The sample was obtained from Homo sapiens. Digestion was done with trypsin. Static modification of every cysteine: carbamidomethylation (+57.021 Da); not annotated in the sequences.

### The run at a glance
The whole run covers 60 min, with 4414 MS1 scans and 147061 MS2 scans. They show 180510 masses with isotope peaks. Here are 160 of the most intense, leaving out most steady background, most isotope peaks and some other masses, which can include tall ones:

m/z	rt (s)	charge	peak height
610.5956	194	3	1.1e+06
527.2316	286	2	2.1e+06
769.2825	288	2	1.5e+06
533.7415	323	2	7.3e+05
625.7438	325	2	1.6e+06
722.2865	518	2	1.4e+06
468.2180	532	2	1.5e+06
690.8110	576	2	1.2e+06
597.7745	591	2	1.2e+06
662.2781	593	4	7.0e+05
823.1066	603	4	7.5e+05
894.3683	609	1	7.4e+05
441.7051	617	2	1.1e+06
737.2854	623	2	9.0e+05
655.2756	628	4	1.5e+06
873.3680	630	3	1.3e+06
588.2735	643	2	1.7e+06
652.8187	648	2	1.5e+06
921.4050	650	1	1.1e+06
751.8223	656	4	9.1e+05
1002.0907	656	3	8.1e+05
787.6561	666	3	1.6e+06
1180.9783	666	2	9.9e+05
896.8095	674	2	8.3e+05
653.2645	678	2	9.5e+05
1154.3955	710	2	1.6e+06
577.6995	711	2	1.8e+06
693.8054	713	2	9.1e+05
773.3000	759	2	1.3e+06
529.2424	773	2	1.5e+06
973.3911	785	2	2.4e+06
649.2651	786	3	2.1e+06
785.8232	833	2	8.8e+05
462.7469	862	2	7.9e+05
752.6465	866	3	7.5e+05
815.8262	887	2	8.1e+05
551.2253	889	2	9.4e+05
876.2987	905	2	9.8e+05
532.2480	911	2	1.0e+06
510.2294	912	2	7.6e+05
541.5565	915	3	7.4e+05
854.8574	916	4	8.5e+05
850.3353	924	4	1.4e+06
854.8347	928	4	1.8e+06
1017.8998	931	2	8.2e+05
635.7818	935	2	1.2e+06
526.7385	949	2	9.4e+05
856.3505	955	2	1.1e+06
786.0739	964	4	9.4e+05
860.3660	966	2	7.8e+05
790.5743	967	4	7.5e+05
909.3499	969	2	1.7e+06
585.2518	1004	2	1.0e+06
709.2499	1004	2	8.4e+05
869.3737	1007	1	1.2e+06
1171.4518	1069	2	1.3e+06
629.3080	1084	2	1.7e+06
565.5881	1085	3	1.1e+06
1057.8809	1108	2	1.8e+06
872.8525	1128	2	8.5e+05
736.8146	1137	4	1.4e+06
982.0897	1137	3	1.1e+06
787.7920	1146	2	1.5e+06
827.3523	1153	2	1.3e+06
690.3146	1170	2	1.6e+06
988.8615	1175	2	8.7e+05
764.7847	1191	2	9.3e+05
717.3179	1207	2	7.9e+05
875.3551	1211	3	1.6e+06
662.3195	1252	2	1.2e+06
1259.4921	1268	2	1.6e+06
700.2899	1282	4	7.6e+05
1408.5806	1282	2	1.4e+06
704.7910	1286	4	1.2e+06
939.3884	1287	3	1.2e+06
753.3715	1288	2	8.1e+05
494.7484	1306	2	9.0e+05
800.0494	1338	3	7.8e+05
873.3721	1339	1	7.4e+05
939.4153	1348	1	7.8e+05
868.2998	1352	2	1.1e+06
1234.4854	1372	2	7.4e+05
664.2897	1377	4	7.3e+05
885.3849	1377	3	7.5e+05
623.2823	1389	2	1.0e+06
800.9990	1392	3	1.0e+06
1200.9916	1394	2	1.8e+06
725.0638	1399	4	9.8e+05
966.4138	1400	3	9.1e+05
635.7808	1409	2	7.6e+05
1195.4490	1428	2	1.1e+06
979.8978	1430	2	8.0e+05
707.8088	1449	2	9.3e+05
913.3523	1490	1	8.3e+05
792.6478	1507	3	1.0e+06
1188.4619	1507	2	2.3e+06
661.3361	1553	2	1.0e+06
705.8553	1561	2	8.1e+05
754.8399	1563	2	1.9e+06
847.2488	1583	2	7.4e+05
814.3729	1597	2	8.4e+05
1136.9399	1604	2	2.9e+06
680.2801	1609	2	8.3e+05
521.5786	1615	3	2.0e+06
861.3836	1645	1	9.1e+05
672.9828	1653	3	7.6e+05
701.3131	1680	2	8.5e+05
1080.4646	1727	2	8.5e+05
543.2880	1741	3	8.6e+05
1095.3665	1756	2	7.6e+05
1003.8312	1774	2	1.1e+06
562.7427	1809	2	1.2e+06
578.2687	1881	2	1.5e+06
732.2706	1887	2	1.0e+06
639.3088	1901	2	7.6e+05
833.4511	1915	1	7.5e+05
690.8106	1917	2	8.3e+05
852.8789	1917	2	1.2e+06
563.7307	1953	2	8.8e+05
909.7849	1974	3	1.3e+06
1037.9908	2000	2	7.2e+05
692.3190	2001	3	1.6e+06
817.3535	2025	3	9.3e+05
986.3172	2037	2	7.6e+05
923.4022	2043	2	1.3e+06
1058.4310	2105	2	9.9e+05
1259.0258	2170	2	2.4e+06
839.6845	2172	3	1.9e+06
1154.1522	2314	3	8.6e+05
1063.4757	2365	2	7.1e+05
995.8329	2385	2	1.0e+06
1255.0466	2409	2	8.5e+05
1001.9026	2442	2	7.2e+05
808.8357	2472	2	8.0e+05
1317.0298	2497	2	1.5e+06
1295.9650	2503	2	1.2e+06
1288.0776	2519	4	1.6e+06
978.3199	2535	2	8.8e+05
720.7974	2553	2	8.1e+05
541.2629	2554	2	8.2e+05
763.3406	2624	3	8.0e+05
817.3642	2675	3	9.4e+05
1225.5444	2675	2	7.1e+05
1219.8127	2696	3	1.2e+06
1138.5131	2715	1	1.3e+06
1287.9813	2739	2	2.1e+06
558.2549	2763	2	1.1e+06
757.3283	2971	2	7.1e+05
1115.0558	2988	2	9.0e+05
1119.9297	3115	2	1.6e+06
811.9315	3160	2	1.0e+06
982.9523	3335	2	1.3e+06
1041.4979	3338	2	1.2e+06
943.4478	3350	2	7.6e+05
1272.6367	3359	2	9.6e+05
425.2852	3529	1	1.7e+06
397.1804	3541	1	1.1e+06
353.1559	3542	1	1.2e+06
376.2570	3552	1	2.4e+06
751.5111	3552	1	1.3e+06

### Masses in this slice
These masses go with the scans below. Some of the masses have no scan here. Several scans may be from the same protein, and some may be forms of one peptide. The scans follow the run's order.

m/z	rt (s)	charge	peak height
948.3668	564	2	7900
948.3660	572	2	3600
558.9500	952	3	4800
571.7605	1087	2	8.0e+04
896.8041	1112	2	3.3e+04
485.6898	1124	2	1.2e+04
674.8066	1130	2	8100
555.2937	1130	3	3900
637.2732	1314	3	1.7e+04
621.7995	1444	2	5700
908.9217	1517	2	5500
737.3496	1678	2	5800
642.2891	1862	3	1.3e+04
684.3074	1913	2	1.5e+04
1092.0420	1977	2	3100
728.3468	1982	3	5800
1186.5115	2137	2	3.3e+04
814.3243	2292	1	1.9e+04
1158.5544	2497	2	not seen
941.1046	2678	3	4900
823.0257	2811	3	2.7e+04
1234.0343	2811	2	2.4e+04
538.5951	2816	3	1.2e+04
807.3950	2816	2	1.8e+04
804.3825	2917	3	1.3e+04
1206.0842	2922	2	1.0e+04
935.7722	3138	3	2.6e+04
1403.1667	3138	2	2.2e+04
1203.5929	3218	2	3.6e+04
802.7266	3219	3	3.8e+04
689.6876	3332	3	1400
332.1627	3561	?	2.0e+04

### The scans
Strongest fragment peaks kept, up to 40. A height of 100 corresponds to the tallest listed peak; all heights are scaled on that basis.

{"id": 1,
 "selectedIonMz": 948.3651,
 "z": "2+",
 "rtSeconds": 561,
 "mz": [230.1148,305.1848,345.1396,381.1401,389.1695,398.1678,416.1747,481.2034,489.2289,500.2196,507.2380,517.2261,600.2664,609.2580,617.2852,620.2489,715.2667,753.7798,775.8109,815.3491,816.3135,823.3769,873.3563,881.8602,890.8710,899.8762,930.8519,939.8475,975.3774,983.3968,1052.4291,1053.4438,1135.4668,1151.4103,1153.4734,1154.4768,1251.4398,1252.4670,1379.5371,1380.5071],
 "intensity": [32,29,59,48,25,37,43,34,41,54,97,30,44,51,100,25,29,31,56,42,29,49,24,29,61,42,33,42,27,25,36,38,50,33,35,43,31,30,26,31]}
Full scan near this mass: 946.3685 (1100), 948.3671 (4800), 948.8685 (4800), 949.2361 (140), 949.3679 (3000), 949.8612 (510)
Peak labels: y3 at 305.1848, y5 at 507.2380, y8 at 823.3769, y9 at 983.3968, y11 at 1251.4398, y12 at 1379.5371, b2 at 230.1148, b3 at 345.1396, b4 at 416.1747, b5 at 517.2261, y5-H2O at 489.2289, y6-H2O at 617.2852, y10-H3PO4 at 1052.4291, y11-H3PO4 at 1153.4734, b4-H2O at 398.1678, b8-H3PO4 at 815.3491, b9-H3PO4 at 975.3774, parent-NH3++ at 939.8475, y11-H3PO4 M+1 at 1154.4768
Call: TQDATQTS[Phospho]CSTQSDASK
Match probability: 60%
Other candidates: TQDATQTSCSTQS[Phospho]DASK, probability 20%; TQDATQTSCSTQSDAS[Phospho]K, probability 10%
The doubt is over which residue is modified.

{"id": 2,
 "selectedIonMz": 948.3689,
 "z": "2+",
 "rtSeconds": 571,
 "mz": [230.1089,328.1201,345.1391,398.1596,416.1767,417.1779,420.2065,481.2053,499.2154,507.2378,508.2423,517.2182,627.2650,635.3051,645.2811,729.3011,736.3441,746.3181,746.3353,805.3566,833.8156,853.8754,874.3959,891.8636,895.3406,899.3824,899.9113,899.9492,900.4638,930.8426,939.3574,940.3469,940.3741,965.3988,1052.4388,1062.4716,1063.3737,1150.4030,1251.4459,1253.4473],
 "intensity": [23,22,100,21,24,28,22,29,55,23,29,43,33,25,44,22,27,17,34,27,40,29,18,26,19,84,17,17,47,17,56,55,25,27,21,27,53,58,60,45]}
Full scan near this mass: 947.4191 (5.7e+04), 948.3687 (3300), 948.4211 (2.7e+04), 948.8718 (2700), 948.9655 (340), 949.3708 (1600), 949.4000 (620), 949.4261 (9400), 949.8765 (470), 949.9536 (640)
Peak labels: y4 at 420.2065, y5 at 507.2378, y6 at 635.3051, y7 at 736.3441, y9 at 1063.3737, y10 at 1150.4030, y11 at 1251.4459, y15++ at 833.8156, b2 at 230.1089, b3 at 345.1391, b4 at 416.1767, b5 at 517.2182, b6 at 645.2811, b7 at 746.3353, y8-H3PO4 at 805.3566, y9-H3PO4 at 965.3988, y10-H3PO4 at 1052.4388, b4-H2O at 398.1596, b5-H2O at 499.2154, b6-H2O at 627.2650, b7-NH3 at 729.3011, parent-H3PO4++ at 899.3824, parent-H2O++ at 939.3574
Call: TQDATQTSCS[Phospho]TQSDASK
Match probability: 90%
Other candidates: TQDATQTSCST[Phospho]QSDASK, probability 5%
The doubt is over which residue is modified.

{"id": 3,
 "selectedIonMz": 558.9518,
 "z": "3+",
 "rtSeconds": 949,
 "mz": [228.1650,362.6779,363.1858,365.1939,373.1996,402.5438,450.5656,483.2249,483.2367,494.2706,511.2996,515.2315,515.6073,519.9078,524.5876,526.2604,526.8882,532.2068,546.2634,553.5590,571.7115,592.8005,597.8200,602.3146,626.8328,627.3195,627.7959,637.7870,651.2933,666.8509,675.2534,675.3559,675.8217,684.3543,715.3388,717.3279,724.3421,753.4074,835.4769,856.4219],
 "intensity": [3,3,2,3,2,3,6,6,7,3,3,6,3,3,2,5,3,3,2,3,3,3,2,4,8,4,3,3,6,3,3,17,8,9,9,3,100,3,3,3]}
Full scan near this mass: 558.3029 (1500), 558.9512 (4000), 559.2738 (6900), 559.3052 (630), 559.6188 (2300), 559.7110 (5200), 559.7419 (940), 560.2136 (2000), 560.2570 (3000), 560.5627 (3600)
Peak labels: y4 at 511.2996, y7 at 835.4769, y12++ at 675.8217, y13++ at 724.3421, y13+++ at 483.2367, y4-NH3 at 494.2706, y12-H3PO4++ at 626.8328, y13-H3PO4++ at 675.3559, y13-H2O++ at 715.3388, internal-NHL at 365.1939
Call: VKPPGGHS[Phospho]PQVNHLK
Match probability: 90%
Other candidates: nothing close

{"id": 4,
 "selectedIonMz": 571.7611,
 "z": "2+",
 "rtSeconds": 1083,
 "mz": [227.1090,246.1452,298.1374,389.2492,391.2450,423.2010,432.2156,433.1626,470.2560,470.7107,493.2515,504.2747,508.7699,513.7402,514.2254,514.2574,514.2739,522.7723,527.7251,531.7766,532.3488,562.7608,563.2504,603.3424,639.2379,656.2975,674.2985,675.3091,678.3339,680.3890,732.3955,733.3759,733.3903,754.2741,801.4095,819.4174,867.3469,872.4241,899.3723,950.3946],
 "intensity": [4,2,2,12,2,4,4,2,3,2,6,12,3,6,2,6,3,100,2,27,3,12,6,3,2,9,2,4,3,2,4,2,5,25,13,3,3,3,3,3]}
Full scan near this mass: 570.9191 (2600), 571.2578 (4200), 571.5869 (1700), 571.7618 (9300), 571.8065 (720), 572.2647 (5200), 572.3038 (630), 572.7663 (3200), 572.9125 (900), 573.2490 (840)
Peak labels: y3 at 389.2492, y4 at 504.2747, y5 at 603.3424, y6 at 732.3955, y7 at 899.3723, b5 at 639.2379, b6 at 754.2741, b7 at 867.3469, y7-H3PO4 at 801.4095, b2-NH3 at 227.1090, b6-H3PO4 at 656.2975, b8-H2O at 950.3946, parent-H3PO4++ at 522.7723, parent-H2O++ at 562.7608, parent-NH3++ at 563.2504
Call: SRS[Phospho]EVDLTR
Match probability: 80%
Other candidates: S[Phospho]RSEVDLTR, probability 20%
The doubt is over which residue is modified.

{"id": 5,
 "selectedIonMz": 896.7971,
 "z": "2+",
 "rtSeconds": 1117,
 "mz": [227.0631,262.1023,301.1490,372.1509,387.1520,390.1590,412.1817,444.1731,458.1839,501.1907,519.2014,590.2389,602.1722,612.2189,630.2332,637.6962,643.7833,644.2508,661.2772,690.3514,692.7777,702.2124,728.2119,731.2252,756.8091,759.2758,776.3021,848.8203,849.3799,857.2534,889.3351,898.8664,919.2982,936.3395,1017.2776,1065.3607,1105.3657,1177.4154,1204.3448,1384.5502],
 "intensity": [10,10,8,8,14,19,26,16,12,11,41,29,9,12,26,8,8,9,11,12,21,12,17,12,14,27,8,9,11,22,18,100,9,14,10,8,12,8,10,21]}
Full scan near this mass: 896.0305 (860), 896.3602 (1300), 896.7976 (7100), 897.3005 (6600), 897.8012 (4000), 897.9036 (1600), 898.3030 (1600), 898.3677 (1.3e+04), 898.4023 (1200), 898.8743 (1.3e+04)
Peak labels: y2 at 262.1023, y4 at 390.1590, y5 at 519.2014, y6 at 590.2389, y7 at 661.2772, y8 at 776.3021, y9 at 936.3395, y10 at 1065.3607, b7 at 728.2119, b8 at 857.2534, b9 at 1017.2776, y4-H2O at 372.1509, y7-NH3 at 644.2508, b5-H3PO4 at 444.1731, b6-H3PO4 at 501.1907, b7-H3PO4 at 630.2332, b8-H3PO4 at 759.2758, b9-H3PO4 at 919.2982, b11-H3PO4 at 1105.3657, internal-AGEE at 387.1520
Call: T[Phospho]SDSAGEECDAAEGAEN
Match probability: 45%
Other candidates: TSDS[Phospho]AGEECDAAEGAEN, probability 35%; TS[Phospho]DSAGEECDAAEGAEN, probability 15%
The doubt is over which residue is modified.

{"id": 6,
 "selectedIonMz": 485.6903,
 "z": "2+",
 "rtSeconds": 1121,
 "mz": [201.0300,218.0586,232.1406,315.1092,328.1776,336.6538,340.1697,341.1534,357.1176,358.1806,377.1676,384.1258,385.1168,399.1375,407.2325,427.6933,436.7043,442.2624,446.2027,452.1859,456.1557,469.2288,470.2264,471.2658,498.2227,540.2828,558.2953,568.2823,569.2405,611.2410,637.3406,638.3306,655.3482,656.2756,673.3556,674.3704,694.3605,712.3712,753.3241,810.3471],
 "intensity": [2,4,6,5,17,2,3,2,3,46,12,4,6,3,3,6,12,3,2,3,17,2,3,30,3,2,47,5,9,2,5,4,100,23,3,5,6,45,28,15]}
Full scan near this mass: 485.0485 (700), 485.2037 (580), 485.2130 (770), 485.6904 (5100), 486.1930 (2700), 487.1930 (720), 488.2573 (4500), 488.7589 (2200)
Peak labels: y2 at 232.1406, y3 at 399.1375, y4 at 456.1557, y5 at 569.2405, y6 at 656.2756, y7 at 753.3241, y7++ at 377.1676, y8 at 810.3471, b2 at 218.0586, b3 at 315.1092, y4-H3PO4 at 358.1806, y5-H3PO4 at 471.2658, y6-H3PO4 at 558.2953, y7-H3PO4 at 655.3482, y7-H3PO4++ at 328.1776, y8-H3PO4 at 712.3712, parent-H3PO4++ at 436.7043
Call: CGPSLGS[Phospho]GR
Match probability: 99%
Other candidates: nothing close

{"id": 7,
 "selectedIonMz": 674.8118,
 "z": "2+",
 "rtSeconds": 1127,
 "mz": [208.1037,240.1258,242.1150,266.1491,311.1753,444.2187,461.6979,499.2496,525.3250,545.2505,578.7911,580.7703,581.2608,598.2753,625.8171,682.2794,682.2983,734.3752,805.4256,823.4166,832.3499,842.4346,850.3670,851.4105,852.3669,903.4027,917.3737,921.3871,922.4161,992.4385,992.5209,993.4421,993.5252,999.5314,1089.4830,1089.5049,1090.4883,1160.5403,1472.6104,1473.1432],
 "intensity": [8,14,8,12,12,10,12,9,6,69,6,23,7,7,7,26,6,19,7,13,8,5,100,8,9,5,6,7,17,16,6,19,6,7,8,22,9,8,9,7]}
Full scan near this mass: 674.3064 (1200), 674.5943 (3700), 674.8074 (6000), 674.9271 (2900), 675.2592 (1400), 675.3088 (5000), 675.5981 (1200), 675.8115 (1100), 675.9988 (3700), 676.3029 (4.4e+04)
Peak labels: y6 at 682.2794, y8 at 850.3670, y10 at 992.4385, y11 at 1089.5049, y11++ at 545.2505, y12 at 1160.5403, y12++ at 580.7703, b6 at 499.2496, y8-H2O at 832.3499, y9-H2O at 903.4027, b3-H2O at 242.1150, parent-H3PO4++ at 625.8171, internal-PAP at 266.1491, y10 M+1 at 993.4421
Call: STAPAAPAPSSS[Phospho]PK
Match probability: 65%
Other candidates: STAPAAPAPSS[Phospho]SPK, probability 20%; STAPAAPAPS[Phospho]SSPK, probability 15%
The doubt is over which residue is modified.

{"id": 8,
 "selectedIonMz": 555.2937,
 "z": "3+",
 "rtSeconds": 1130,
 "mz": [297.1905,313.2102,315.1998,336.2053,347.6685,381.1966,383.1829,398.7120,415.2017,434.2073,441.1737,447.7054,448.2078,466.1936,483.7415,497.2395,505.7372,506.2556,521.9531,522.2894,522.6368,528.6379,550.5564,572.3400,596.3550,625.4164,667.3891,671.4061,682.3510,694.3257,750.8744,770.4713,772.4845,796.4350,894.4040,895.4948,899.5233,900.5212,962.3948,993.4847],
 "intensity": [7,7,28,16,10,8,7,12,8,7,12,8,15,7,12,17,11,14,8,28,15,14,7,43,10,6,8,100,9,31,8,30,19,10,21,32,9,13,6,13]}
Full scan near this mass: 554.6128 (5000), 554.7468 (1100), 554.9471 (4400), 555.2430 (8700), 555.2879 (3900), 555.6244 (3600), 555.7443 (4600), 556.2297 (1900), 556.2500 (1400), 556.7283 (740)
Peak labels: y3 at 315.1998, y5 at 572.3400, y6 at 671.4061, y6++ at 336.2053, y7 at 770.4713, y8 at 899.5233, b5 at 694.3257, b5++ at 347.6685, b6++ at 383.1829, b7 at 894.4040, b7++ at 447.7054, b8 at 993.4847, b8++ at 497.2395, y3-H2O at 297.1905, b3-H2O at 448.2078, b5-H3PO4 at 596.3550, b6-H3PO4 at 667.3891, b7-H3PO4 at 796.4350, b7-H3PO4++ at 398.7120, b8-H3PO4 at 895.4948, b13-NH3++ at 750.8744, parent-H3PO4+++ at 522.6368
Call: RKT[Phospho]LDAEVVEKPAK
Match probability: 90%
Other candidates: nothing close

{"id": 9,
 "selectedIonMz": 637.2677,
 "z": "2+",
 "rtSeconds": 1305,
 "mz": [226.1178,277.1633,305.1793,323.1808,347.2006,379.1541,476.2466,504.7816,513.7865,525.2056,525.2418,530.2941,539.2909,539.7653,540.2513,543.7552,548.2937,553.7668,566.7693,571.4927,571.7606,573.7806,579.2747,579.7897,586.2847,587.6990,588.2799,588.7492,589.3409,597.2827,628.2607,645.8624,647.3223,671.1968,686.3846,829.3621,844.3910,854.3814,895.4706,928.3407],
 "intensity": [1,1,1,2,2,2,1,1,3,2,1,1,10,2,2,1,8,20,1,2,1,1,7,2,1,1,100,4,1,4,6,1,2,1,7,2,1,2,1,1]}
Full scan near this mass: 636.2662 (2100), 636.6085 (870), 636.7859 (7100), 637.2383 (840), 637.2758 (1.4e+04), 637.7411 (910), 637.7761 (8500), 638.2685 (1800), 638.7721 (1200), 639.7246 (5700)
Peak labels: y3 at 347.2006, y4 at 476.2466, y5 at 589.3409, y6 at 686.3846, y9++ at 553.7668, y9-H3PO4++ at 504.7816, b3-H3PO4 at 323.1808, b7-H3PO4 at 829.3621, parent-H3PO4++ at 588.2799, parent-H2O++ at 628.2607
Call: S[Phospho]PRS[Phospho]PLEATR
Match probability: 99%
Other candidates: nothing close

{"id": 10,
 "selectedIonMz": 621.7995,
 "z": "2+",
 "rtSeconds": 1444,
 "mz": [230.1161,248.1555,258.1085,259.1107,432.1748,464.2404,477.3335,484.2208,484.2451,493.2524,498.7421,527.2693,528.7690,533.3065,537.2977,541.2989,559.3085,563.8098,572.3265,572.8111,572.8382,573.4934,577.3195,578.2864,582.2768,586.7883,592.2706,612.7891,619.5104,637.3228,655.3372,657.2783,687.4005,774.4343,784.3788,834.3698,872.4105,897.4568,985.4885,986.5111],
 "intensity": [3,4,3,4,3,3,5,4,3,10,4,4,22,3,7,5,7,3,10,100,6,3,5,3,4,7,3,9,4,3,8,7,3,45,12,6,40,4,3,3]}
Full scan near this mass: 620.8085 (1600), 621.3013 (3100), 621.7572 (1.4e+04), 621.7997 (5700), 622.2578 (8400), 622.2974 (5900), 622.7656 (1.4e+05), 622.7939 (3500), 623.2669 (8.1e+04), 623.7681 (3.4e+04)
Peak labels: y2 at 248.1555, y5 at 657.2783, y7 at 872.4105, y8 at 985.4885, y8++ at 493.2524, y9++ at 528.7690, b3 at 258.1085, y5-H3PO4 at 559.3085, y6-H3PO4 at 687.4005, y7-H3PO4 at 774.4343, y8-H2O++ at 484.2451, y10-H3PO4++ at 537.2977, b7-H3PO4 at 655.3372, b8-H3PO4 at 784.3788, b9-H3PO4 at 897.4568, a3 at 230.1161, parent-H3PO4++ at 572.8111, parent-H2O++ at 612.7891
Call: ADAISKS[Phospho]ELTK
Match probability: 90%
Other candidates: ADAIS[Phospho]KSELTK, probability 5%
The doubt is over which residue is modified.

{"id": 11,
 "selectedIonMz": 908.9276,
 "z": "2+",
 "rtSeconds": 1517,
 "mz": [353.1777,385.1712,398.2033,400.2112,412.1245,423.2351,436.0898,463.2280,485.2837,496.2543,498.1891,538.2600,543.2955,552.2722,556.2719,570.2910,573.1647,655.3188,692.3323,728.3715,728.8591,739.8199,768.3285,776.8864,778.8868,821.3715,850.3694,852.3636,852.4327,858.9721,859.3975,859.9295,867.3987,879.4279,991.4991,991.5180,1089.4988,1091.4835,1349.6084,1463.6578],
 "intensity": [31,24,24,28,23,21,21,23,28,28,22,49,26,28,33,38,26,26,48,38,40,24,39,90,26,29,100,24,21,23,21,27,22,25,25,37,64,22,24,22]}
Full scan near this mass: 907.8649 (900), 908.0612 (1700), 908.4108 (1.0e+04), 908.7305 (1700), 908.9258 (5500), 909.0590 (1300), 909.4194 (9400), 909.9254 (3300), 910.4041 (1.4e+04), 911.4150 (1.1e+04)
Peak labels: y4 at 498.1891, y8 at 850.3694, y11 at 1089.4988, b6 at 556.2719, y11-H3PO4 at 991.5180, y17-NH3++ at 821.3715, b6-H2O at 538.2600, b10-NH3 at 879.4279, parent-H3PO4++ at 859.9295, internal-PVNS at 398.2033, internal-PVNSTA at 570.2910
Call: SAPVNSTAPAAPAPSSS[Phospho]PK
Match probability: 35%
Other candidates: SAPVNSTAPAAPAPS[Phospho]SSPK, probability 15%; SAPVNSTAPAAPAPSS[Phospho]SPK, probability 10%
The doubt is over which residue is modified.

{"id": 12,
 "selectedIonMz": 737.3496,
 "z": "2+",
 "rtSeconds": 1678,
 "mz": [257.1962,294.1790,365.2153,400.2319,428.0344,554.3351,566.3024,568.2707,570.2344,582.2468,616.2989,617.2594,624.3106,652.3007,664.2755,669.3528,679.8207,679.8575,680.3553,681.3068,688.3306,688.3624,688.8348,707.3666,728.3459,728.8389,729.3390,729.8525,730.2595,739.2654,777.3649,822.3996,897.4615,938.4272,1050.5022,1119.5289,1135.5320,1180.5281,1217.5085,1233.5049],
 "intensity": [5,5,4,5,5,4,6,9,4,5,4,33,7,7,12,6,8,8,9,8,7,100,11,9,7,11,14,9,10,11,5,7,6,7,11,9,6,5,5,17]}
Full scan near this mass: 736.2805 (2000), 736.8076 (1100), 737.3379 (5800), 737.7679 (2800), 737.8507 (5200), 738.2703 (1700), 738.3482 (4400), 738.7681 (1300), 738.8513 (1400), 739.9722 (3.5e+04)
Peak labels: y2 at 294.1790, y3 at 365.2153, y6 at 707.3666, y7 at 822.3996, y9 at 1050.5022, y10 at 1217.5085, b2 at 257.1962, b5 at 652.3007, y10-H3PO4 at 1119.5289, y11-H3PO4++ at 624.3106, b6-H3PO4 at 669.3528, b8-H3PO4 at 897.4615, b10-NH3++ at 582.2468, parent-H3PO4++ at 688.3624, parent-H2O++ at 728.3459, parent-NH3++ at 728.8389, parent-NH3++ M+1 at 729.3390
Call: KKS[Phospho]LDDEVNAFK
Match probability: 99%
Other candidates: nothing close

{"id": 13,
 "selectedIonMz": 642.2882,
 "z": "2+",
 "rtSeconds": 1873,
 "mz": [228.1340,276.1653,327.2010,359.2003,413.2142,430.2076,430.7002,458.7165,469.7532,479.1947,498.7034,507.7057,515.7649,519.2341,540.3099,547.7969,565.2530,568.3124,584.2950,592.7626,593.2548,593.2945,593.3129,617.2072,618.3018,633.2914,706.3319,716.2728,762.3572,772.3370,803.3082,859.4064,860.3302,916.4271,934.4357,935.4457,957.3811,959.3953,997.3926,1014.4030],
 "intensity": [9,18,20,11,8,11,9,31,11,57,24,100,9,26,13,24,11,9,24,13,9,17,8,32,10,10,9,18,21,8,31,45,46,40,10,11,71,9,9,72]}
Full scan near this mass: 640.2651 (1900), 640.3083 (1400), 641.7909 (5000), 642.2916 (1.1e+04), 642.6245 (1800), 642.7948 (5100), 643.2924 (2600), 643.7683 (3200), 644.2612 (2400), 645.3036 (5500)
Peak labels: y2 at 276.1653, y4 at 617.2072, y5 at 716.2728, y6 at 803.3082, y7 at 860.3302, y8 at 957.3811, y8++ at 479.1947, y9 at 1014.4030, y9++ at 507.7057, y11++ at 592.7626, b4 at 327.2010, b7 at 568.3124, y3-H3PO4 at 359.2003, y4-H3PO4 at 519.2341, y5-H3PO4 at 618.3018, y7-H3PO4 at 762.3572, y8-H3PO4 at 859.4064, y8-H3PO4++ at 430.2076, y9-H3PO4 at 916.4271, y9-H3PO4++ at 458.7165, y9-H2O++ at 498.7034, a7 at 540.3099, parent-H2O++ at 633.2914, internal-GIG at 228.1340
Call: VGIGPGSVCT[Phospho]TR
Match probability: 80%
Other candidates: VGIGPGSVCTT[Phospho]R, probability 20%
The doubt is over which residue is modified.

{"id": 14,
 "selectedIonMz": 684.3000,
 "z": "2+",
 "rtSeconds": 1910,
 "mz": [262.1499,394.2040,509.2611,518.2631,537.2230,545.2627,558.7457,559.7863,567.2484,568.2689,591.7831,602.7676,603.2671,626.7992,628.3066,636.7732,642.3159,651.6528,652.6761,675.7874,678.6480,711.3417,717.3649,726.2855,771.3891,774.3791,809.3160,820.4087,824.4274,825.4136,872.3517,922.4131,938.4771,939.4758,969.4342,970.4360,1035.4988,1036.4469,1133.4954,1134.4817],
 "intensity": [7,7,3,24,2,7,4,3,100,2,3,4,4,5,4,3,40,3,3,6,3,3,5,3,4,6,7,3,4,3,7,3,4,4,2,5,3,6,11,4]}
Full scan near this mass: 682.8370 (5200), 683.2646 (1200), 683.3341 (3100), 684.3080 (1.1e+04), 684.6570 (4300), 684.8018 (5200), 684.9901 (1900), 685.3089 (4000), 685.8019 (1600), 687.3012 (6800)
Peak labels: y2 at 262.1499, y5 at 545.2627, y6 at 642.3159, y7 at 809.3160, y8 at 922.4131, y9 at 1036.4469, y10 at 1133.4954, y10++ at 567.2484, y11++ at 602.7676, b6 at 726.2855, y7-H3PO4 at 711.3417, y8-H3PO4 at 824.4274, y9-H3PO4 at 938.4771, y10-H3PO4++ at 518.2631, y10-NH3++ at 558.7457, b6-H3PO4 at 628.3066, parent-NH3++ at 675.7874, y11++ M+1 at 603.2671, y9-H3PO4 M+1 at 939.4758
Call: YAPNLS[Phospho]PPADSR
Match probability: 99%
Other candidates: nothing close

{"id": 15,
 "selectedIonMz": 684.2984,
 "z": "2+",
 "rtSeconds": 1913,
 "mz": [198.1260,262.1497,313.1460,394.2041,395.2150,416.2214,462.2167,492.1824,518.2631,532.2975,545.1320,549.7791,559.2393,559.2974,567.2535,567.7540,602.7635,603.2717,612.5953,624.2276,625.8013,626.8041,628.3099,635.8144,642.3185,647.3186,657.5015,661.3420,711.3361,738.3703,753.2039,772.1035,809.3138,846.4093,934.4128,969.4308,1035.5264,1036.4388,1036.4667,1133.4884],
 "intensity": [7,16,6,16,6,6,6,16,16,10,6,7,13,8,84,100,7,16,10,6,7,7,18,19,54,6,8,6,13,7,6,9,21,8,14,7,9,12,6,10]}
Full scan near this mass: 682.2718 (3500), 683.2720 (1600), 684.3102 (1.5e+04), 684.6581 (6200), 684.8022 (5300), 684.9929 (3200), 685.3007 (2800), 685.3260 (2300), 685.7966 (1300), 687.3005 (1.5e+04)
Same precursor as scan 14 and at about the same time. Shared peaks include scan 14's y2, y6, y7, y9, y10, y10++ and y11++.
Peak labels: y2 at 262.1497, y6 at 642.3185, y7 at 809.3138, y9 at 1036.4388, y10 at 1133.4884, y10++ at 567.2535, y11++ at 602.7635, y6-NH3++ at 313.1460, y7-H3PO4 at 711.3361, y10-H3PO4 at 1035.5264, y10-H3PO4++ at 518.2631, b6-H3PO4 at 628.3099, internal-PNLS[Phospho] at 492.1824, y10++ M+1 at 567.7540
Call: YAPNLS[Phospho]PPADSR
Match probability: 99%
Other candidates: nothing close

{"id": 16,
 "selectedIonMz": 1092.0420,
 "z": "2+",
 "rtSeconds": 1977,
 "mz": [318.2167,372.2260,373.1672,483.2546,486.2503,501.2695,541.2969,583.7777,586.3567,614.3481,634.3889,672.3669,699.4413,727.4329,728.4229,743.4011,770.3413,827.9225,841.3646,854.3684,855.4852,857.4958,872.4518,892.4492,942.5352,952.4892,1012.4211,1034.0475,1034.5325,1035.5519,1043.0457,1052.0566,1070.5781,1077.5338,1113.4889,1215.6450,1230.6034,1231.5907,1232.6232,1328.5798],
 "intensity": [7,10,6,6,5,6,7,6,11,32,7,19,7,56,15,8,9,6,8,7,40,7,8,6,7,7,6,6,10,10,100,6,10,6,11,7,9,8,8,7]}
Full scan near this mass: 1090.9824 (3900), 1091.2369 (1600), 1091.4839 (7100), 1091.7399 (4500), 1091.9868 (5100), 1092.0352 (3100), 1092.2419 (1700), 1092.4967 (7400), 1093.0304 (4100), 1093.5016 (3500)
Peak labels: y7 at 770.3413, y11 at 1113.4889, y13 at 1328.5798, b4 at 372.2260, b5 at 501.2695, b6 at 614.3481, b7 at 727.4329, b8 at 855.4852, b10 at 1070.5781, y7-H3PO4 at 672.3669, y8-H3PO4 at 743.4011, y13-H3PO4 at 1230.6034, b5-H2O at 483.2546, a6 at 586.3567, a7 at 699.4413, parent-H3PO4++ at 1043.0457, internal-TAAE at 373.1672
Call: KTAAELLQSQGSQAGGS[Phospho]QTLK
Match probability: 65%
Other candidates: KTAAELLQSQGSQAGGSQT[Phospho]LK, probability 25%
The doubt is over which residue is modified.

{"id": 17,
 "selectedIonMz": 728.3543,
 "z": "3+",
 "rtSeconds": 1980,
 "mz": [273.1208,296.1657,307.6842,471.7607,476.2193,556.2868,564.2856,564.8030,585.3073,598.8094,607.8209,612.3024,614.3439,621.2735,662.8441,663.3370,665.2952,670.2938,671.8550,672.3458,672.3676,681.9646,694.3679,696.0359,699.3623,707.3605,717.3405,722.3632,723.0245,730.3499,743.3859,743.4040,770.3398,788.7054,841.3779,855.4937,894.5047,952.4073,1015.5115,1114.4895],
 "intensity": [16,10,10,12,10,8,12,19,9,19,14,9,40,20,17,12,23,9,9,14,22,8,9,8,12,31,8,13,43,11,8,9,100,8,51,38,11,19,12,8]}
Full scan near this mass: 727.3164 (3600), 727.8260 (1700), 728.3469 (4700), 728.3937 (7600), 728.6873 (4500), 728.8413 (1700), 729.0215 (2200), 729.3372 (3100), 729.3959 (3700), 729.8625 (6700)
Peak labels: y7 at 770.3398, y8 at 841.3779, y12++ at 621.2735, b6 at 614.3439, b6++ at 307.6842, b8 at 855.4937, b9++ at 471.7607, b12++ at 607.8209, b13++ at 671.8550, b14++ at 707.3605, y7-H3PO4 at 672.3676, y8-H3PO4 at 743.4040, y9-NH3 at 952.4073, y9-H2O++ at 476.2193, y11-H3PO4 at 1015.5115, b12-H2O++ at 598.8094, b13-H2O++ at 662.8441, b13-NH3++ at 663.3370, parent-H2O+++ at 722.3632
Call: KTAAELLQSQGSQAGGS[Phospho]QTLK
Match probability: 65%
Other candidates: KTAAELLQSQGSQAGGSQT[Phospho]LK, probability 20%
The doubt is over which residue is modified.

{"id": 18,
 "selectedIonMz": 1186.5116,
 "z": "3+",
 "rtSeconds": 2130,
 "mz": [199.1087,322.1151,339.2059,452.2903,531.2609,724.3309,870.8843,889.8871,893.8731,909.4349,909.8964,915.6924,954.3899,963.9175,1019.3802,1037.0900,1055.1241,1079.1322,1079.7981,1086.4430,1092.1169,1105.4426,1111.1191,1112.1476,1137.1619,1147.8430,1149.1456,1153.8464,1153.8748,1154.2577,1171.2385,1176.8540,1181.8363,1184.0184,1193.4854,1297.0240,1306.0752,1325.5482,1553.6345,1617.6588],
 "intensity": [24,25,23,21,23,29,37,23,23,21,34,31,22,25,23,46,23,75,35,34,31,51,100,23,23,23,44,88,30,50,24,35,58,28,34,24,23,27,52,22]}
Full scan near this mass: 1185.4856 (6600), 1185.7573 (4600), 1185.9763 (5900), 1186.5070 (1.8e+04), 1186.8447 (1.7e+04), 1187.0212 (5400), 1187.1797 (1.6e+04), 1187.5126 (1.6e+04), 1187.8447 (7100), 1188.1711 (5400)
Peak labels: y6 at 724.3309, y23++ at 1297.0240, y24++ at 1325.5482, y28++ at 1553.6345, y30+++ at 1092.1169, y31+++ at 1111.1191, b5 at 452.2903, b17++ at 870.8843, b23++ at 1184.0184, parent-H3PO4+++ at 1153.8464, internal-LGPA at 339.2059
Call: LLGPAPEDDGGHNDHSQPQASQDQDSHTLS[Phospho]PQV
Match probability: 55%
Other candidates: nothing close

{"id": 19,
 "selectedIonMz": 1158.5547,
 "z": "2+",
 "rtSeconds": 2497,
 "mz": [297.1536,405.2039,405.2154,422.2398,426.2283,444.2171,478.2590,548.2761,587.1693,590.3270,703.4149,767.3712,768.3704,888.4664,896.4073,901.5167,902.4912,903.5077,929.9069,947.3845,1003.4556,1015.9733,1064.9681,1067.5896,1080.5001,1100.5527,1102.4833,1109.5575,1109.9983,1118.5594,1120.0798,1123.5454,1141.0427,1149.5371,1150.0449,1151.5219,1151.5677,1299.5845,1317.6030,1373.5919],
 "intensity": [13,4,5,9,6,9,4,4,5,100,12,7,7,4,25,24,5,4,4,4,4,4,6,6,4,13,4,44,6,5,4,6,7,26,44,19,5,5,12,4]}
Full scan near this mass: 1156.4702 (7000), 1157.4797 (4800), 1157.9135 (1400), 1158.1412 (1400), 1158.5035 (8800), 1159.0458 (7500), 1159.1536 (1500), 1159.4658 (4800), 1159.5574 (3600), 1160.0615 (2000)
Peak labels: y3 at 422.2398, y5 at 590.3270, y6 at 703.4149, y8 at 901.5167, b4 at 444.2171, b7 at 767.3712, b8 at 896.4073, b10 at 1080.5001, b11 at 1151.5219, y3-NH3 at 405.2154, y10-H3PO4 at 1067.5896, b13-H3PO4 at 1317.6030, b19-NH3++ at 1003.4556, a11 at 1123.5454, parent-H3PO4++ at 1109.5575, parent-H2O++ at 1149.5371, parent-NH3++ at 1150.0449, internal-PAQ at 297.1536
Call: EASRPPEEPSAPS[Phospho]PTLPAQFK
Match probability: 90%
Other candidates: nothing close

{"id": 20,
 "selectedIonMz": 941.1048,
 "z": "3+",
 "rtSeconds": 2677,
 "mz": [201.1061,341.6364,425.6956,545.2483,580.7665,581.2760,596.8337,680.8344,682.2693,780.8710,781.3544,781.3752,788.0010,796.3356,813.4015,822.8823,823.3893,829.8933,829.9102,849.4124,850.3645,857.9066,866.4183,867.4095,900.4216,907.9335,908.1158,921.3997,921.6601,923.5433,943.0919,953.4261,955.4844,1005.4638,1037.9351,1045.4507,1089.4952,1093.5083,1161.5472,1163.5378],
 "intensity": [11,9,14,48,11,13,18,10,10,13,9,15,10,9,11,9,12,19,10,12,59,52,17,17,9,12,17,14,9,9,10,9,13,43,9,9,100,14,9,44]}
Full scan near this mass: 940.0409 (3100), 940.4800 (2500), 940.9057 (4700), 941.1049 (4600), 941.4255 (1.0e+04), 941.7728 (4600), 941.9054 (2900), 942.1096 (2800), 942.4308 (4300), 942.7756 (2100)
Peak labels: y6 at 682.2693, y6++ at 341.6364, y8 at 850.3645, y8++ at 425.6956, y9 at 921.3997, y11 at 1089.4952, y11++ at 545.2483, y12++ at 580.7665, y16++ at 781.3752, y17++ at 829.8933, b9 at 1005.4638, b11 at 1163.5378, y19-NH3++ at 900.4216
Call: PISADQM[Oxidation]FVSAPVNSTAPAAPAPSSS[Phospho]PK
Match probability: 60%
Other candidates: PISADQM[Oxidation]FVSAPVNSTAPAAPAPSS[Phospho]SPK, probability 15%; PISADQM[Oxidation]FVSAPVNSTAPAAPAPS[Phospho]SSPK, probability 10%
The doubt is over which residue is modified.

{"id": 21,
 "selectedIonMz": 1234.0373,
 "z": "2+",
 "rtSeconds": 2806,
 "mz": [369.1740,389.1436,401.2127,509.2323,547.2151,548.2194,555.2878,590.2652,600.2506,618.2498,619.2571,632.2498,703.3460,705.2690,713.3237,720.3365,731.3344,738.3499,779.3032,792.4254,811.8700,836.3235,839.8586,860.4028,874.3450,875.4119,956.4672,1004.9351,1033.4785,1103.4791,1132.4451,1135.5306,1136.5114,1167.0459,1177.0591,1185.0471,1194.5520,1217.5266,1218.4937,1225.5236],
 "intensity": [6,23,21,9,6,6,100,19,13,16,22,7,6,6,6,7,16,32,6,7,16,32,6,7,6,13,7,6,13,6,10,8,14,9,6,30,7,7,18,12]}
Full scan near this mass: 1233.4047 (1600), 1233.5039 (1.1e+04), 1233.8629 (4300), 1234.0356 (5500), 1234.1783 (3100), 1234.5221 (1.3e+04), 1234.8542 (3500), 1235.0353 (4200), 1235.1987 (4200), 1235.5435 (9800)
Peak labels: y3 at 401.2127, y5 at 555.2878, y7 at 779.3032, y8 at 836.3235, y12 at 1218.4937, b3 at 389.1436, b5 at 547.2151, b6 at 618.2498, b7 at 731.3344, b10 at 1136.5114, y8-H3PO4 at 738.3499, y9-H3PO4 at 875.4119, y11-H3PO4 at 1033.4785, b6-H2O at 600.2506, b7-H2O at 713.3237, parent-H3PO4++ at 1185.0471, parent-NH3++ at 1225.5236
Call: LDCASAIQNYLSGTHGGS[Phospho]PGPER
Match probability: 99%
Other candidates: nothing close

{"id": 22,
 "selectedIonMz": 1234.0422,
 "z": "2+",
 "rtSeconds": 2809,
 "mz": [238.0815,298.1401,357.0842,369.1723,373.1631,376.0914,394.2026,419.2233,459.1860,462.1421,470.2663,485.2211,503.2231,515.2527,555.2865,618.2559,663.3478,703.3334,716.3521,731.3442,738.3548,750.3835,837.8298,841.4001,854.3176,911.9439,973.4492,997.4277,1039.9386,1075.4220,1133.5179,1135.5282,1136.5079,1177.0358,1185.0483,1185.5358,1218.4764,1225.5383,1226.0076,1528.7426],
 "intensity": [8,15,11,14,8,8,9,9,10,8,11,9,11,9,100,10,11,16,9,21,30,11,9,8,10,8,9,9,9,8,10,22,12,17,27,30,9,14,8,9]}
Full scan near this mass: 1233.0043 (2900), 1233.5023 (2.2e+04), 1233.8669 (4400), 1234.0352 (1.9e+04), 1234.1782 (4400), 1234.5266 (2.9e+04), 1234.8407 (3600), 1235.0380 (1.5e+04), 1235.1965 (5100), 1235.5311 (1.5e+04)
The same precursor as scan 21 and at about the same time. The peaks in common include that scan's b6, b7, b10, y5 and y12.
Peak labels: y5 at 555.2865, y12 at 1218.4764, b6 at 618.2559, b7 at 731.3442, b9 at 973.4492, b10 at 1136.5079, y8-H3PO4 at 738.3548, y18-H3PO4++ at 911.9439, b8-H2O at 841.4001, parent-H3PO4++ at 1185.0483, parent-NH3++ at 1225.5383
Call: LDCASAIQNYLSGTHGGS[Phospho]PGPER
Match probability: 90%
Other candidates: nothing close

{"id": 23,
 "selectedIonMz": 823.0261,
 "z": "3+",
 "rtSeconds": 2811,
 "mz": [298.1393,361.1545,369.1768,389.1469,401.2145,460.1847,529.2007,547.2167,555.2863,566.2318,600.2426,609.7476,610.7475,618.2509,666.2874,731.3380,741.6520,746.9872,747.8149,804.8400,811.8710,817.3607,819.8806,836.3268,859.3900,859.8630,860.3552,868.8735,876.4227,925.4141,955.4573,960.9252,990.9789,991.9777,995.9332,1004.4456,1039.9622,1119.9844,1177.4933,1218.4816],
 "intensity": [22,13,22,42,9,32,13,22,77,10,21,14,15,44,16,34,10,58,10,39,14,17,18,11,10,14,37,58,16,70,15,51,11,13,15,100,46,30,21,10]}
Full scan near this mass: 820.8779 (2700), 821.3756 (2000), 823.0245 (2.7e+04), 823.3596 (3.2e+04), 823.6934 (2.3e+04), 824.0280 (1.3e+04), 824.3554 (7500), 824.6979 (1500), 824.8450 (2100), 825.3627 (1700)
Same neutral mass as scan 21, in a different charge state and at about the same time. Recurring here: that scan's b3, b5, b6, b7, y3, y5, y8 and y12.
Peak labels: y3 at 401.2145, y5 at 555.2863, y8 at 836.3268, y11++ at 566.2318, y12 at 1218.4816, y12++ at 609.7476, y13++ at 666.2874, y14++ at 747.8149, y15++ at 804.8400, y16++ at 868.8735, y17++ at 925.4141, y18++ at 960.9252, y19++ at 1004.4456, y20++ at 1039.9622, y21++ at 1119.9844, y21+++ at 746.9872, y22++ at 1177.4933, b3 at 389.1469, b4 at 460.1847, b5 at 547.2167, b6 at 618.2509, b7 at 731.3380, b8 at 859.3900, y16-H3PO4++ at 819.8806, y16-H2O++ at 859.8630, y16-NH3++ at 860.3552, y17-H3PO4++ at 876.4227, y19-H3PO4++ at 955.4573, y19-NH3++ at 995.9332, y20-H3PO4++ at 990.9789, b5-H2O at 529.2007, b6-H2O at 600.2426, a3 at 361.1545, parent-NH3+++ at 817.3607
Call: LDCASAIQNYLSGTHGGS[Phospho]PGPER
Match probability: 98%
Other candidates: nothing close

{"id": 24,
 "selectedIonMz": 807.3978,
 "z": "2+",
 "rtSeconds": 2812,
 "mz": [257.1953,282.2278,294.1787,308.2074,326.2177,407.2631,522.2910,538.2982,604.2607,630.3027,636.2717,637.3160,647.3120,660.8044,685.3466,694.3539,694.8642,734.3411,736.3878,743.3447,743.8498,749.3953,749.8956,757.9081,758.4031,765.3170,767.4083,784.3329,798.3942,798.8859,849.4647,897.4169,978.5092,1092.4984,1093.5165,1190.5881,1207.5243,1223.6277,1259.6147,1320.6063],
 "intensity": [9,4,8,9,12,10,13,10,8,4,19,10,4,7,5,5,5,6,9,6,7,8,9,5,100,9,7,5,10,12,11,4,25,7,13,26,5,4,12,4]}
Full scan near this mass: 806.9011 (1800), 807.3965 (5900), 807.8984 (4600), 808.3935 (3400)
Peak labels: y2 at 294.1787, y4 at 522.2910, y8 at 978.5092, b5 at 636.2717, b9 at 1092.4984, b11 at 1320.6063, b11++ at 660.8044, b12++ at 734.3411, parent-H2O++ at 798.3942, parent-NH3++ at 798.8859
Call: [Acetyl]-MPHIDNDVKLDFK
Match probability: 85%
Other candidates: nothing close

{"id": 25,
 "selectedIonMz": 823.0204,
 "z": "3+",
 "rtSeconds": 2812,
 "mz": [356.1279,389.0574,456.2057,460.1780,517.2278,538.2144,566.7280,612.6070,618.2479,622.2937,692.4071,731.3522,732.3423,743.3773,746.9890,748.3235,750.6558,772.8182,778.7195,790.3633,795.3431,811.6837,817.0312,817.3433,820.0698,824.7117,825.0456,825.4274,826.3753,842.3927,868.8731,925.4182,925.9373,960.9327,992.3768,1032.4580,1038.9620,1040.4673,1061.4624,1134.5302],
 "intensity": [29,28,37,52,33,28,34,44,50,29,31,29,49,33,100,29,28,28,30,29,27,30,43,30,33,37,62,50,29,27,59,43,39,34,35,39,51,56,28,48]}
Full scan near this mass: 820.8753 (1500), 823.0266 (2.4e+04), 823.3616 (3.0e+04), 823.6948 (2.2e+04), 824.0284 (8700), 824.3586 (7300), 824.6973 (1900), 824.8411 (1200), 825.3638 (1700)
Peak labels: y16++ at 868.8731, y17++ at 925.4182, y18++ at 960.9327, y21+++ at 746.9890, b4 at 460.1780, b6 at 618.2479, b7 at 731.3522, parent-H3PO4+++ at 790.3633, parent-H2O+++ at 817.0312, parent-NH3+++ at 817.3433
Call: LDCASAIQNY[Phospho]LSGTHGGSPGPER
Match probability: 45%
Other candidates: LDCASAIQNYLSGTHGGS[Phospho]PGPER, probability 10%
The doubt is over which residue is modified.

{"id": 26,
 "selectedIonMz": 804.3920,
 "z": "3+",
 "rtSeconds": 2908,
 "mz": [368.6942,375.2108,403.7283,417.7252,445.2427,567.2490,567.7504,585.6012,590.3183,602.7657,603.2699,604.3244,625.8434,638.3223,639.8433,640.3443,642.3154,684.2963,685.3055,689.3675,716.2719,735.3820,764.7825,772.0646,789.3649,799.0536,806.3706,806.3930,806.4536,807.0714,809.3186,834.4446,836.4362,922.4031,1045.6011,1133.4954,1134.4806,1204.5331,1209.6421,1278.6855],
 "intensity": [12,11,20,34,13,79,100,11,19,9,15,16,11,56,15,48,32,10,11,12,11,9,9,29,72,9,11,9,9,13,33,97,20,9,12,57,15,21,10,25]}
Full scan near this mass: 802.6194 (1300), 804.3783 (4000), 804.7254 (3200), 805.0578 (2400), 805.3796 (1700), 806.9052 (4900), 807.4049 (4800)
Compared with scan 14, the neutral mass is about 1043.57 Da heavier. The peaks in common include scan 14's y6, y7, y8, y10, y10++ and y11++.
Peak labels: y6 at 642.3154, y7 at 809.3186, y8 at 922.4031, y10 at 1133.4954, y10++ at 567.2490, y11 at 1204.5331, y11++ at 602.7657, y12++ at 684.2963, y14++ at 789.3649, b6 at 638.3223, b7 at 735.3820, b8 at 834.4446, b8++ at 417.7252, b11++ at 604.3244, b12 at 1278.6855, b12++ at 639.8433, b16-H3PO4++ at 836.4362, a8 at 806.4536, internal-PLYA at 445.2427, y10++ M+1 at 567.7504
Call: VLHSSNPVPLYAPNLS[Phospho]PPADSR
Match probability: 90%
Other candidates: nothing close

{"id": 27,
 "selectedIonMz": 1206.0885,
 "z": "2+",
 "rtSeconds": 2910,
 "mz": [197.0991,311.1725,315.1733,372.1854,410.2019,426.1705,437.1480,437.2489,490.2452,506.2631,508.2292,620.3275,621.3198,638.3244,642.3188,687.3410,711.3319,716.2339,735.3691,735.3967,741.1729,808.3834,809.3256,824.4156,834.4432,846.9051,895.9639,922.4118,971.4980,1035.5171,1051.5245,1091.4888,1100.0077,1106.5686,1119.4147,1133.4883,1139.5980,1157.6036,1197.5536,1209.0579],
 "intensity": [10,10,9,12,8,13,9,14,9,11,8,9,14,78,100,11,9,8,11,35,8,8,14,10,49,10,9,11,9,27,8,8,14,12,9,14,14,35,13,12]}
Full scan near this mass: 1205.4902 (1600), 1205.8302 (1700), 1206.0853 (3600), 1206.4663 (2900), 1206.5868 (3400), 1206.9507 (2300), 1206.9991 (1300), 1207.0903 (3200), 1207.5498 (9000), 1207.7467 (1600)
The same neutral mass as scan 26, at another charge and at about the same time. The peaks in common include that scan's b6, b7, b8, y6, y7, y8 and y10.
Peak labels: y6 at 642.3188, y7 at 809.3256, y8 at 922.4118, y10 at 1133.4883, y20++ at 1100.0077, b4 at 437.2489, b6 at 638.3244, b7 at 735.3691, b8 at 834.4432, y7-H3PO4 at 711.3319, y8-H3PO4 at 824.4156, y10-H3PO4 at 1035.5171, y11-H3PO4 at 1106.5686, y20-NH3++ at 1091.4888, b5-H2O at 506.2631, internal-NPV at 311.1725, internal-HSSN at 426.1705
Call: VLHSSNPVPLYAPNLS[Phospho]PPADSR
Match probability: 90%
Other candidates: nothing close

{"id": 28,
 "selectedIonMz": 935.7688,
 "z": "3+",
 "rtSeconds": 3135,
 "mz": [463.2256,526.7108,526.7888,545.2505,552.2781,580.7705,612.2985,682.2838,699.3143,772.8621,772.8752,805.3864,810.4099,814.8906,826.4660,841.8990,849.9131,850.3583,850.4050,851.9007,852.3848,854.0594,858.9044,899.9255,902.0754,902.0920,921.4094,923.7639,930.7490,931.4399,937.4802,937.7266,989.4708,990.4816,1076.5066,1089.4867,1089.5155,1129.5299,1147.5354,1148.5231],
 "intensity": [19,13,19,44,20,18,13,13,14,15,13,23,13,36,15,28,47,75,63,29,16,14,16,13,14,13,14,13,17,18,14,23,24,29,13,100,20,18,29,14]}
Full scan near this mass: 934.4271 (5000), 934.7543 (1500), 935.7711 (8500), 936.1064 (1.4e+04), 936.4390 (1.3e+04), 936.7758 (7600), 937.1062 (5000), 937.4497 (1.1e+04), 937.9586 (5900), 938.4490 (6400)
Peak labels: y6 at 682.2838, y8 at 850.3583, y9 at 921.4094, y11 at 1089.4867, y11++ at 545.2505, y12++ at 580.7705, b6 at 612.2985, b9 at 989.4708, b10 at 1076.5066, b11 at 1147.5354, y16-NH3++ at 772.8621, y19-H2O++ at 899.9255, b11-H2O at 1129.5299, b9 M+1 at 990.4816
Call: PISADQMFVSAPVNSTAPAAPAPSSS[Phospho]PK
Match probability: 60%
Other candidates: PISADQMFVSAPVNSTAPAAPAPSS[Phospho]SPK, probability 15%; PISADQMFVSAPVNSTAPAAPAPS[Phospho]SSPK, probability 15%
The doubt is over which residue is modified.

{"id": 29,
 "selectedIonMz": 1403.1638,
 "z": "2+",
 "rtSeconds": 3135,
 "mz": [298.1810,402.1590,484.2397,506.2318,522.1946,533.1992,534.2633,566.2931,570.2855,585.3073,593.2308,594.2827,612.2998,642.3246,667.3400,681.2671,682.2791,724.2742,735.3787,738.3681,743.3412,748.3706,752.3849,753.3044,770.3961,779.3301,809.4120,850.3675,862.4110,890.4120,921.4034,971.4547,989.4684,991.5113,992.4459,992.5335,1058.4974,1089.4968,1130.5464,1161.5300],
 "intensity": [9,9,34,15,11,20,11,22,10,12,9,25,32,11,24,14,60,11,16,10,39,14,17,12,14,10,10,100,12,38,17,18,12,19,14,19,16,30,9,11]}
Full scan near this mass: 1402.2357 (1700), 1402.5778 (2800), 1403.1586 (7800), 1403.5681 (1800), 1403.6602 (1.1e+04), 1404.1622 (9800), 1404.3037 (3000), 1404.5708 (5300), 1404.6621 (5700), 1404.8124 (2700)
Peak labels: y6 at 682.2791, y7 at 753.3044, y8 at 850.3675, y9 at 921.4034, y10 at 992.4459, y11 at 1089.4968, y23++ at 1161.5300, b3 at 298.1810, b5 at 484.2397, b6 at 612.2998, b7 at 743.3412, b8 at 890.4120, b9 at 989.4684, y8-H3PO4 at 752.3849, y11-H3PO4 at 991.5113, b6-H2O at 594.2827, b9-H2O at 971.4547, b10-H2O at 1058.4974, a8 at 862.4110, internal-SADQ at 402.1590, internal-PVNSTA at 570.2855
Call: PISADQMFVSAPVNSTAPAAPAPSSS[Phospho]PK
Match probability: 55%
Other candidates: PISADQMFVSAPVNSTAPAAPAPSS[Phospho]SPK, probability 25%; PISADQMFVSAPVNSTAPAAPAPS[Phospho]SSPK, probability 5%
The doubt is over which residue is modified.

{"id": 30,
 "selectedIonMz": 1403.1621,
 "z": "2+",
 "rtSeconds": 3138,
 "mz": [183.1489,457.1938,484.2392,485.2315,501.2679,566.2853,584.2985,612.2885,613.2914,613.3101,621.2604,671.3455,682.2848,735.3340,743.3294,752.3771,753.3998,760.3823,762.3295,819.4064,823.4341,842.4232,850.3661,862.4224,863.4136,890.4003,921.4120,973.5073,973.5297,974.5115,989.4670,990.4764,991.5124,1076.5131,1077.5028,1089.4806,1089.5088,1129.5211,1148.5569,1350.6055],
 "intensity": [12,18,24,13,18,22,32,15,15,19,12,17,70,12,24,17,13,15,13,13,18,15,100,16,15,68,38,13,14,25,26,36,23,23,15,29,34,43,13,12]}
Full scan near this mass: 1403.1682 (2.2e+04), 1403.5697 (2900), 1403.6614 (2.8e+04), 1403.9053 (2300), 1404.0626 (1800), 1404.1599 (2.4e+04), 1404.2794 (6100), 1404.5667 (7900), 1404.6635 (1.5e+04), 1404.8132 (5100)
Peak labels: y6 at 682.2848, y8 at 850.3661, y9 at 921.4120, y11 at 1089.5088, b5 at 484.2392, b6 at 612.2885, b7 at 743.3294, b8 at 890.4003, b9 at 989.4670, b10 at 1076.5131, y6-H3PO4 at 584.2985, y9-H3PO4 at 823.4341, y11-H3PO4 at 991.5124, b11-H2O at 1129.5211, a2 at 183.1489
Call: PISADQMFVSAPVNSTAPAAPAPSSS[Phospho]PK
Match probability: 55%
Other candidates: PISADQMFVSAPVNSTAPAAPAPSS[Phospho]SPK, probability 25%; PISADQMFVSAPVNSTAPAAPAPS[Phospho]SSPK, probability 5%
The doubt is over which residue is modified.

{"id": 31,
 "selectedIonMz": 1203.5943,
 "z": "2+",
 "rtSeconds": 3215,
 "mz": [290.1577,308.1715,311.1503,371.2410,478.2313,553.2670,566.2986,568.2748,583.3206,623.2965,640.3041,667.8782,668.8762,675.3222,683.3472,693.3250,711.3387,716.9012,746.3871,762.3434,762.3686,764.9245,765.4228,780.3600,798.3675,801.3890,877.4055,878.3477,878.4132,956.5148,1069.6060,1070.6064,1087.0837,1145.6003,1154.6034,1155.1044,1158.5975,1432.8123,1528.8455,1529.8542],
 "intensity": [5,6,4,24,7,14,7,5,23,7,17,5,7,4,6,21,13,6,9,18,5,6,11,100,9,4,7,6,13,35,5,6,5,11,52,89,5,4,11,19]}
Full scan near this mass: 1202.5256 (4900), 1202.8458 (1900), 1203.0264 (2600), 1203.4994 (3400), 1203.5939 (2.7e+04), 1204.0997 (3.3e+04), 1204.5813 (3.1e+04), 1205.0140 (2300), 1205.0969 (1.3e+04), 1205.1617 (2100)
Peak labels: y3 at 371.2410, y5 at 583.3206, y6 at 746.3871, y8 at 956.5148, y9 at 1069.6060, y12++ at 667.8782, y14 at 1528.8455, y14++ at 764.9245, b3 at 308.1715, b6 at 553.2670, b7 at 640.3041, b8 at 711.3387, b9 at 878.3477, y5-NH3 at 566.2986, b3-H2O at 290.1577, b8-H2O at 693.3250, b9-H3PO4 at 780.3600, b10-H3PO4 at 877.4055, a8 at 683.3472, parent-H3PO4++ at 1154.6034, y14++ M+1 at 765.4228, y9 M+1 at 1070.6064, parent-H3PO4++ M+1 at 1155.1044, y14 M+1 at 1529.8542
Call: HGLTSGSAS[Phospho]PPPPALPLYPDPVR
Match probability: 99%
Other candidates: nothing close

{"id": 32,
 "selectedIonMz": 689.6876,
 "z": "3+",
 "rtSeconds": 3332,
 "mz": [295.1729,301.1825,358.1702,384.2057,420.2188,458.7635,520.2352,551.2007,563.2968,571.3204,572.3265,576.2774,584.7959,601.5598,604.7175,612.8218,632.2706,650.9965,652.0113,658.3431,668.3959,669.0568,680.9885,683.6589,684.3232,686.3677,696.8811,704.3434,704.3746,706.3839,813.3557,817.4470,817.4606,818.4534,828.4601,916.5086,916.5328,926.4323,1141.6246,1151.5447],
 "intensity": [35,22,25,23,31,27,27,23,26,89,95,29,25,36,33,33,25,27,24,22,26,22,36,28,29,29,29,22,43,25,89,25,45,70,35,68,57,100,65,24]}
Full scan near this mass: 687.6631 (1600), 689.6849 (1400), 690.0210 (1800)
Peak labels: y3 at 301.1825, y6 at 704.3746, y7 at 817.4606, y8 at 916.5328, y8++ at 458.7635, y10 at 1141.6246, y10++ at 571.3204, b7 at 813.3557, b8 at 926.4323, b10 at 1151.5447, b10++ at 576.2774, b3-H3PO4 at 295.1729, b6-H2O at 632.2706, b8-H3PO4 at 828.4601
Call: KPS[Phospho]GISYIPQVIQQFPGK
Match probability: 55%
Other candidates: KPSGIS[Phospho]YIPQVIQQFPGK, probability 25%; KPSGISY[Phospho]IPQVIQQFPGK, probability 10%
The doubt is over which residue is modified.

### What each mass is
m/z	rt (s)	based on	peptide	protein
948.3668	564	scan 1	TQDATQTS[Phospho]CSTQSDASK (site uncertain)	PTGER2
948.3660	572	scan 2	TQDATQTSCS[Phospho]TQSDASK (site uncertain)	PTGER2
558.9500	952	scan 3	VKPPGGHS[Phospho]PQVNHLK	ZNF592
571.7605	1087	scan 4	SRS[Phospho]EVDLTR (site uncertain)	GMPR2
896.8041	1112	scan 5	T[Phospho]SDSAGEECDAAEGAEN (site uncertain)	YWHAQ
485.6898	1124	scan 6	CGPSLGS[Phospho]GR	PTGER2
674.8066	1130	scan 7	STAPAAPAPSSS[Phospho]PK (site uncertain)	ZNF592
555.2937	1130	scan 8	RKT[Phospho]LDAEVVEKPAK	NELFA
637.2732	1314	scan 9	S[Phospho]PRS[Phospho]PLEATR	ZNF592
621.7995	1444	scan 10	ADAISKS[Phospho]ELTK (site uncertain)	SEPTIN6
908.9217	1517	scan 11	SAPVNSTAPAAPAPSSS[Phospho]PK (only a guess)	ZNF592, if the peptide is right
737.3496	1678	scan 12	KKS[Phospho]LDDEVNAFK	SEPTIN6
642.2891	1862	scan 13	VGIGPGSVCT[Phospho]TR (site uncertain)	GMPR2
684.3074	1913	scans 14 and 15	YAPNLS[Phospho]PPADSR	ZNF592
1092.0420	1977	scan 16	KTAAELLQSQGSQAGGS[Phospho]QTLK (site uncertain)	SEPTIN6
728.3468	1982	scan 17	KTAAELLQSQGSQAGGS[Phospho]QTLK (site uncertain)	SEPTIN6
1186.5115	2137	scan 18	LLGPAPEDDGGHNDHSQPQASQDQDSHTLS[Phospho]PQV (uncertain)	ZNF592, if the peptide is right
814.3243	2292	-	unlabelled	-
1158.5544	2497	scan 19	EASRPPEEPSAPS[Phospho]PTLPAQFK	NELFA
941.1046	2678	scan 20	PISADQM[Oxidation]FVSAPVNSTAPAAPAPSSS[Phospho]PK (site uncertain)	ZNF592
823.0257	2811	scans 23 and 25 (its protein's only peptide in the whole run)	LDCASAIQNYLSGTHGGS[Phospho]PGPER	UNC5CL (rests on one peptide)
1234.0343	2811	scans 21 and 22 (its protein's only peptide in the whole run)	LDCASAIQNYLSGTHGGS[Phospho]PGPER	UNC5CL (rests on one peptide)
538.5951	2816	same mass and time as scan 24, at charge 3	[Acetyl]-MPHIDNDVKLDFK	GMPR2
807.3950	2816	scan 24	[Acetyl]-MPHIDNDVKLDFK	GMPR2
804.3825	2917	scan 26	VLHSSNPVPLYAPNLS[Phospho]PPADSR	ZNF592
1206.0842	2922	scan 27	VLHSSNPVPLYAPNLS[Phospho]PPADSR	ZNF592
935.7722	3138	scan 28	PISADQMFVSAPVNSTAPAAPAPSSS[Phospho]PK (site uncertain)	ZNF592
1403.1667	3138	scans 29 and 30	PISADQMFVSAPVNSTAPAAPAPSSS[Phospho]PK (site uncertain)	ZNF592
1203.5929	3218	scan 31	HGLTSGSAS[Phospho]PPPPALPLYPDPVR	ZNF592
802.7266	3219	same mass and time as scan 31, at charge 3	HGLTSGSAS[Phospho]PPPPALPLYPDPVR	ZNF592
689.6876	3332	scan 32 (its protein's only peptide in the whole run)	KPS[Phospho]GISYIPQVIQQFPGK (site uncertain)	DENND2C (rests on one peptide)
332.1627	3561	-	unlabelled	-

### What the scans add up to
- Scans 1, 2 and 6: 2 peptides of Prostaglandin E2 receptor EP2 subtype (PTGER2, P43116). These scans cover residues 234-242 and 338-354 of its 358 residues.
- Scans 3, 7, 9, 14, 15, 20, 26, 27, 28, 29, 30 and 31: 7 peptides of Zinc finger protein 592 (ZNF592, Q92610). These scans cover residues 331-340, 558-579, 655-705 and 1082-1096 of its 1267 residues. Scans 11 and 18 may belong here too.
- Scans 4, 13 and 24: 3 peptides of GMP reductase 2 (GMPR2, Q9P2T1). These scans cover residues 1-13, 26-34 and 178-189 of its 348 residues.
- Scans 8 and 19: 2 peptides of Negative elongation factor A (NELFA, Q9H3P2). These scans cover residues 275-288 and 351-371 of its 528 residues.
- Scans 10, 12, 16 and 17: 3 peptides of Septin-6 (SEPTIN6, Q14141). These scans cover residues 186-196, 386-397 and 400-420 of its 434 residues.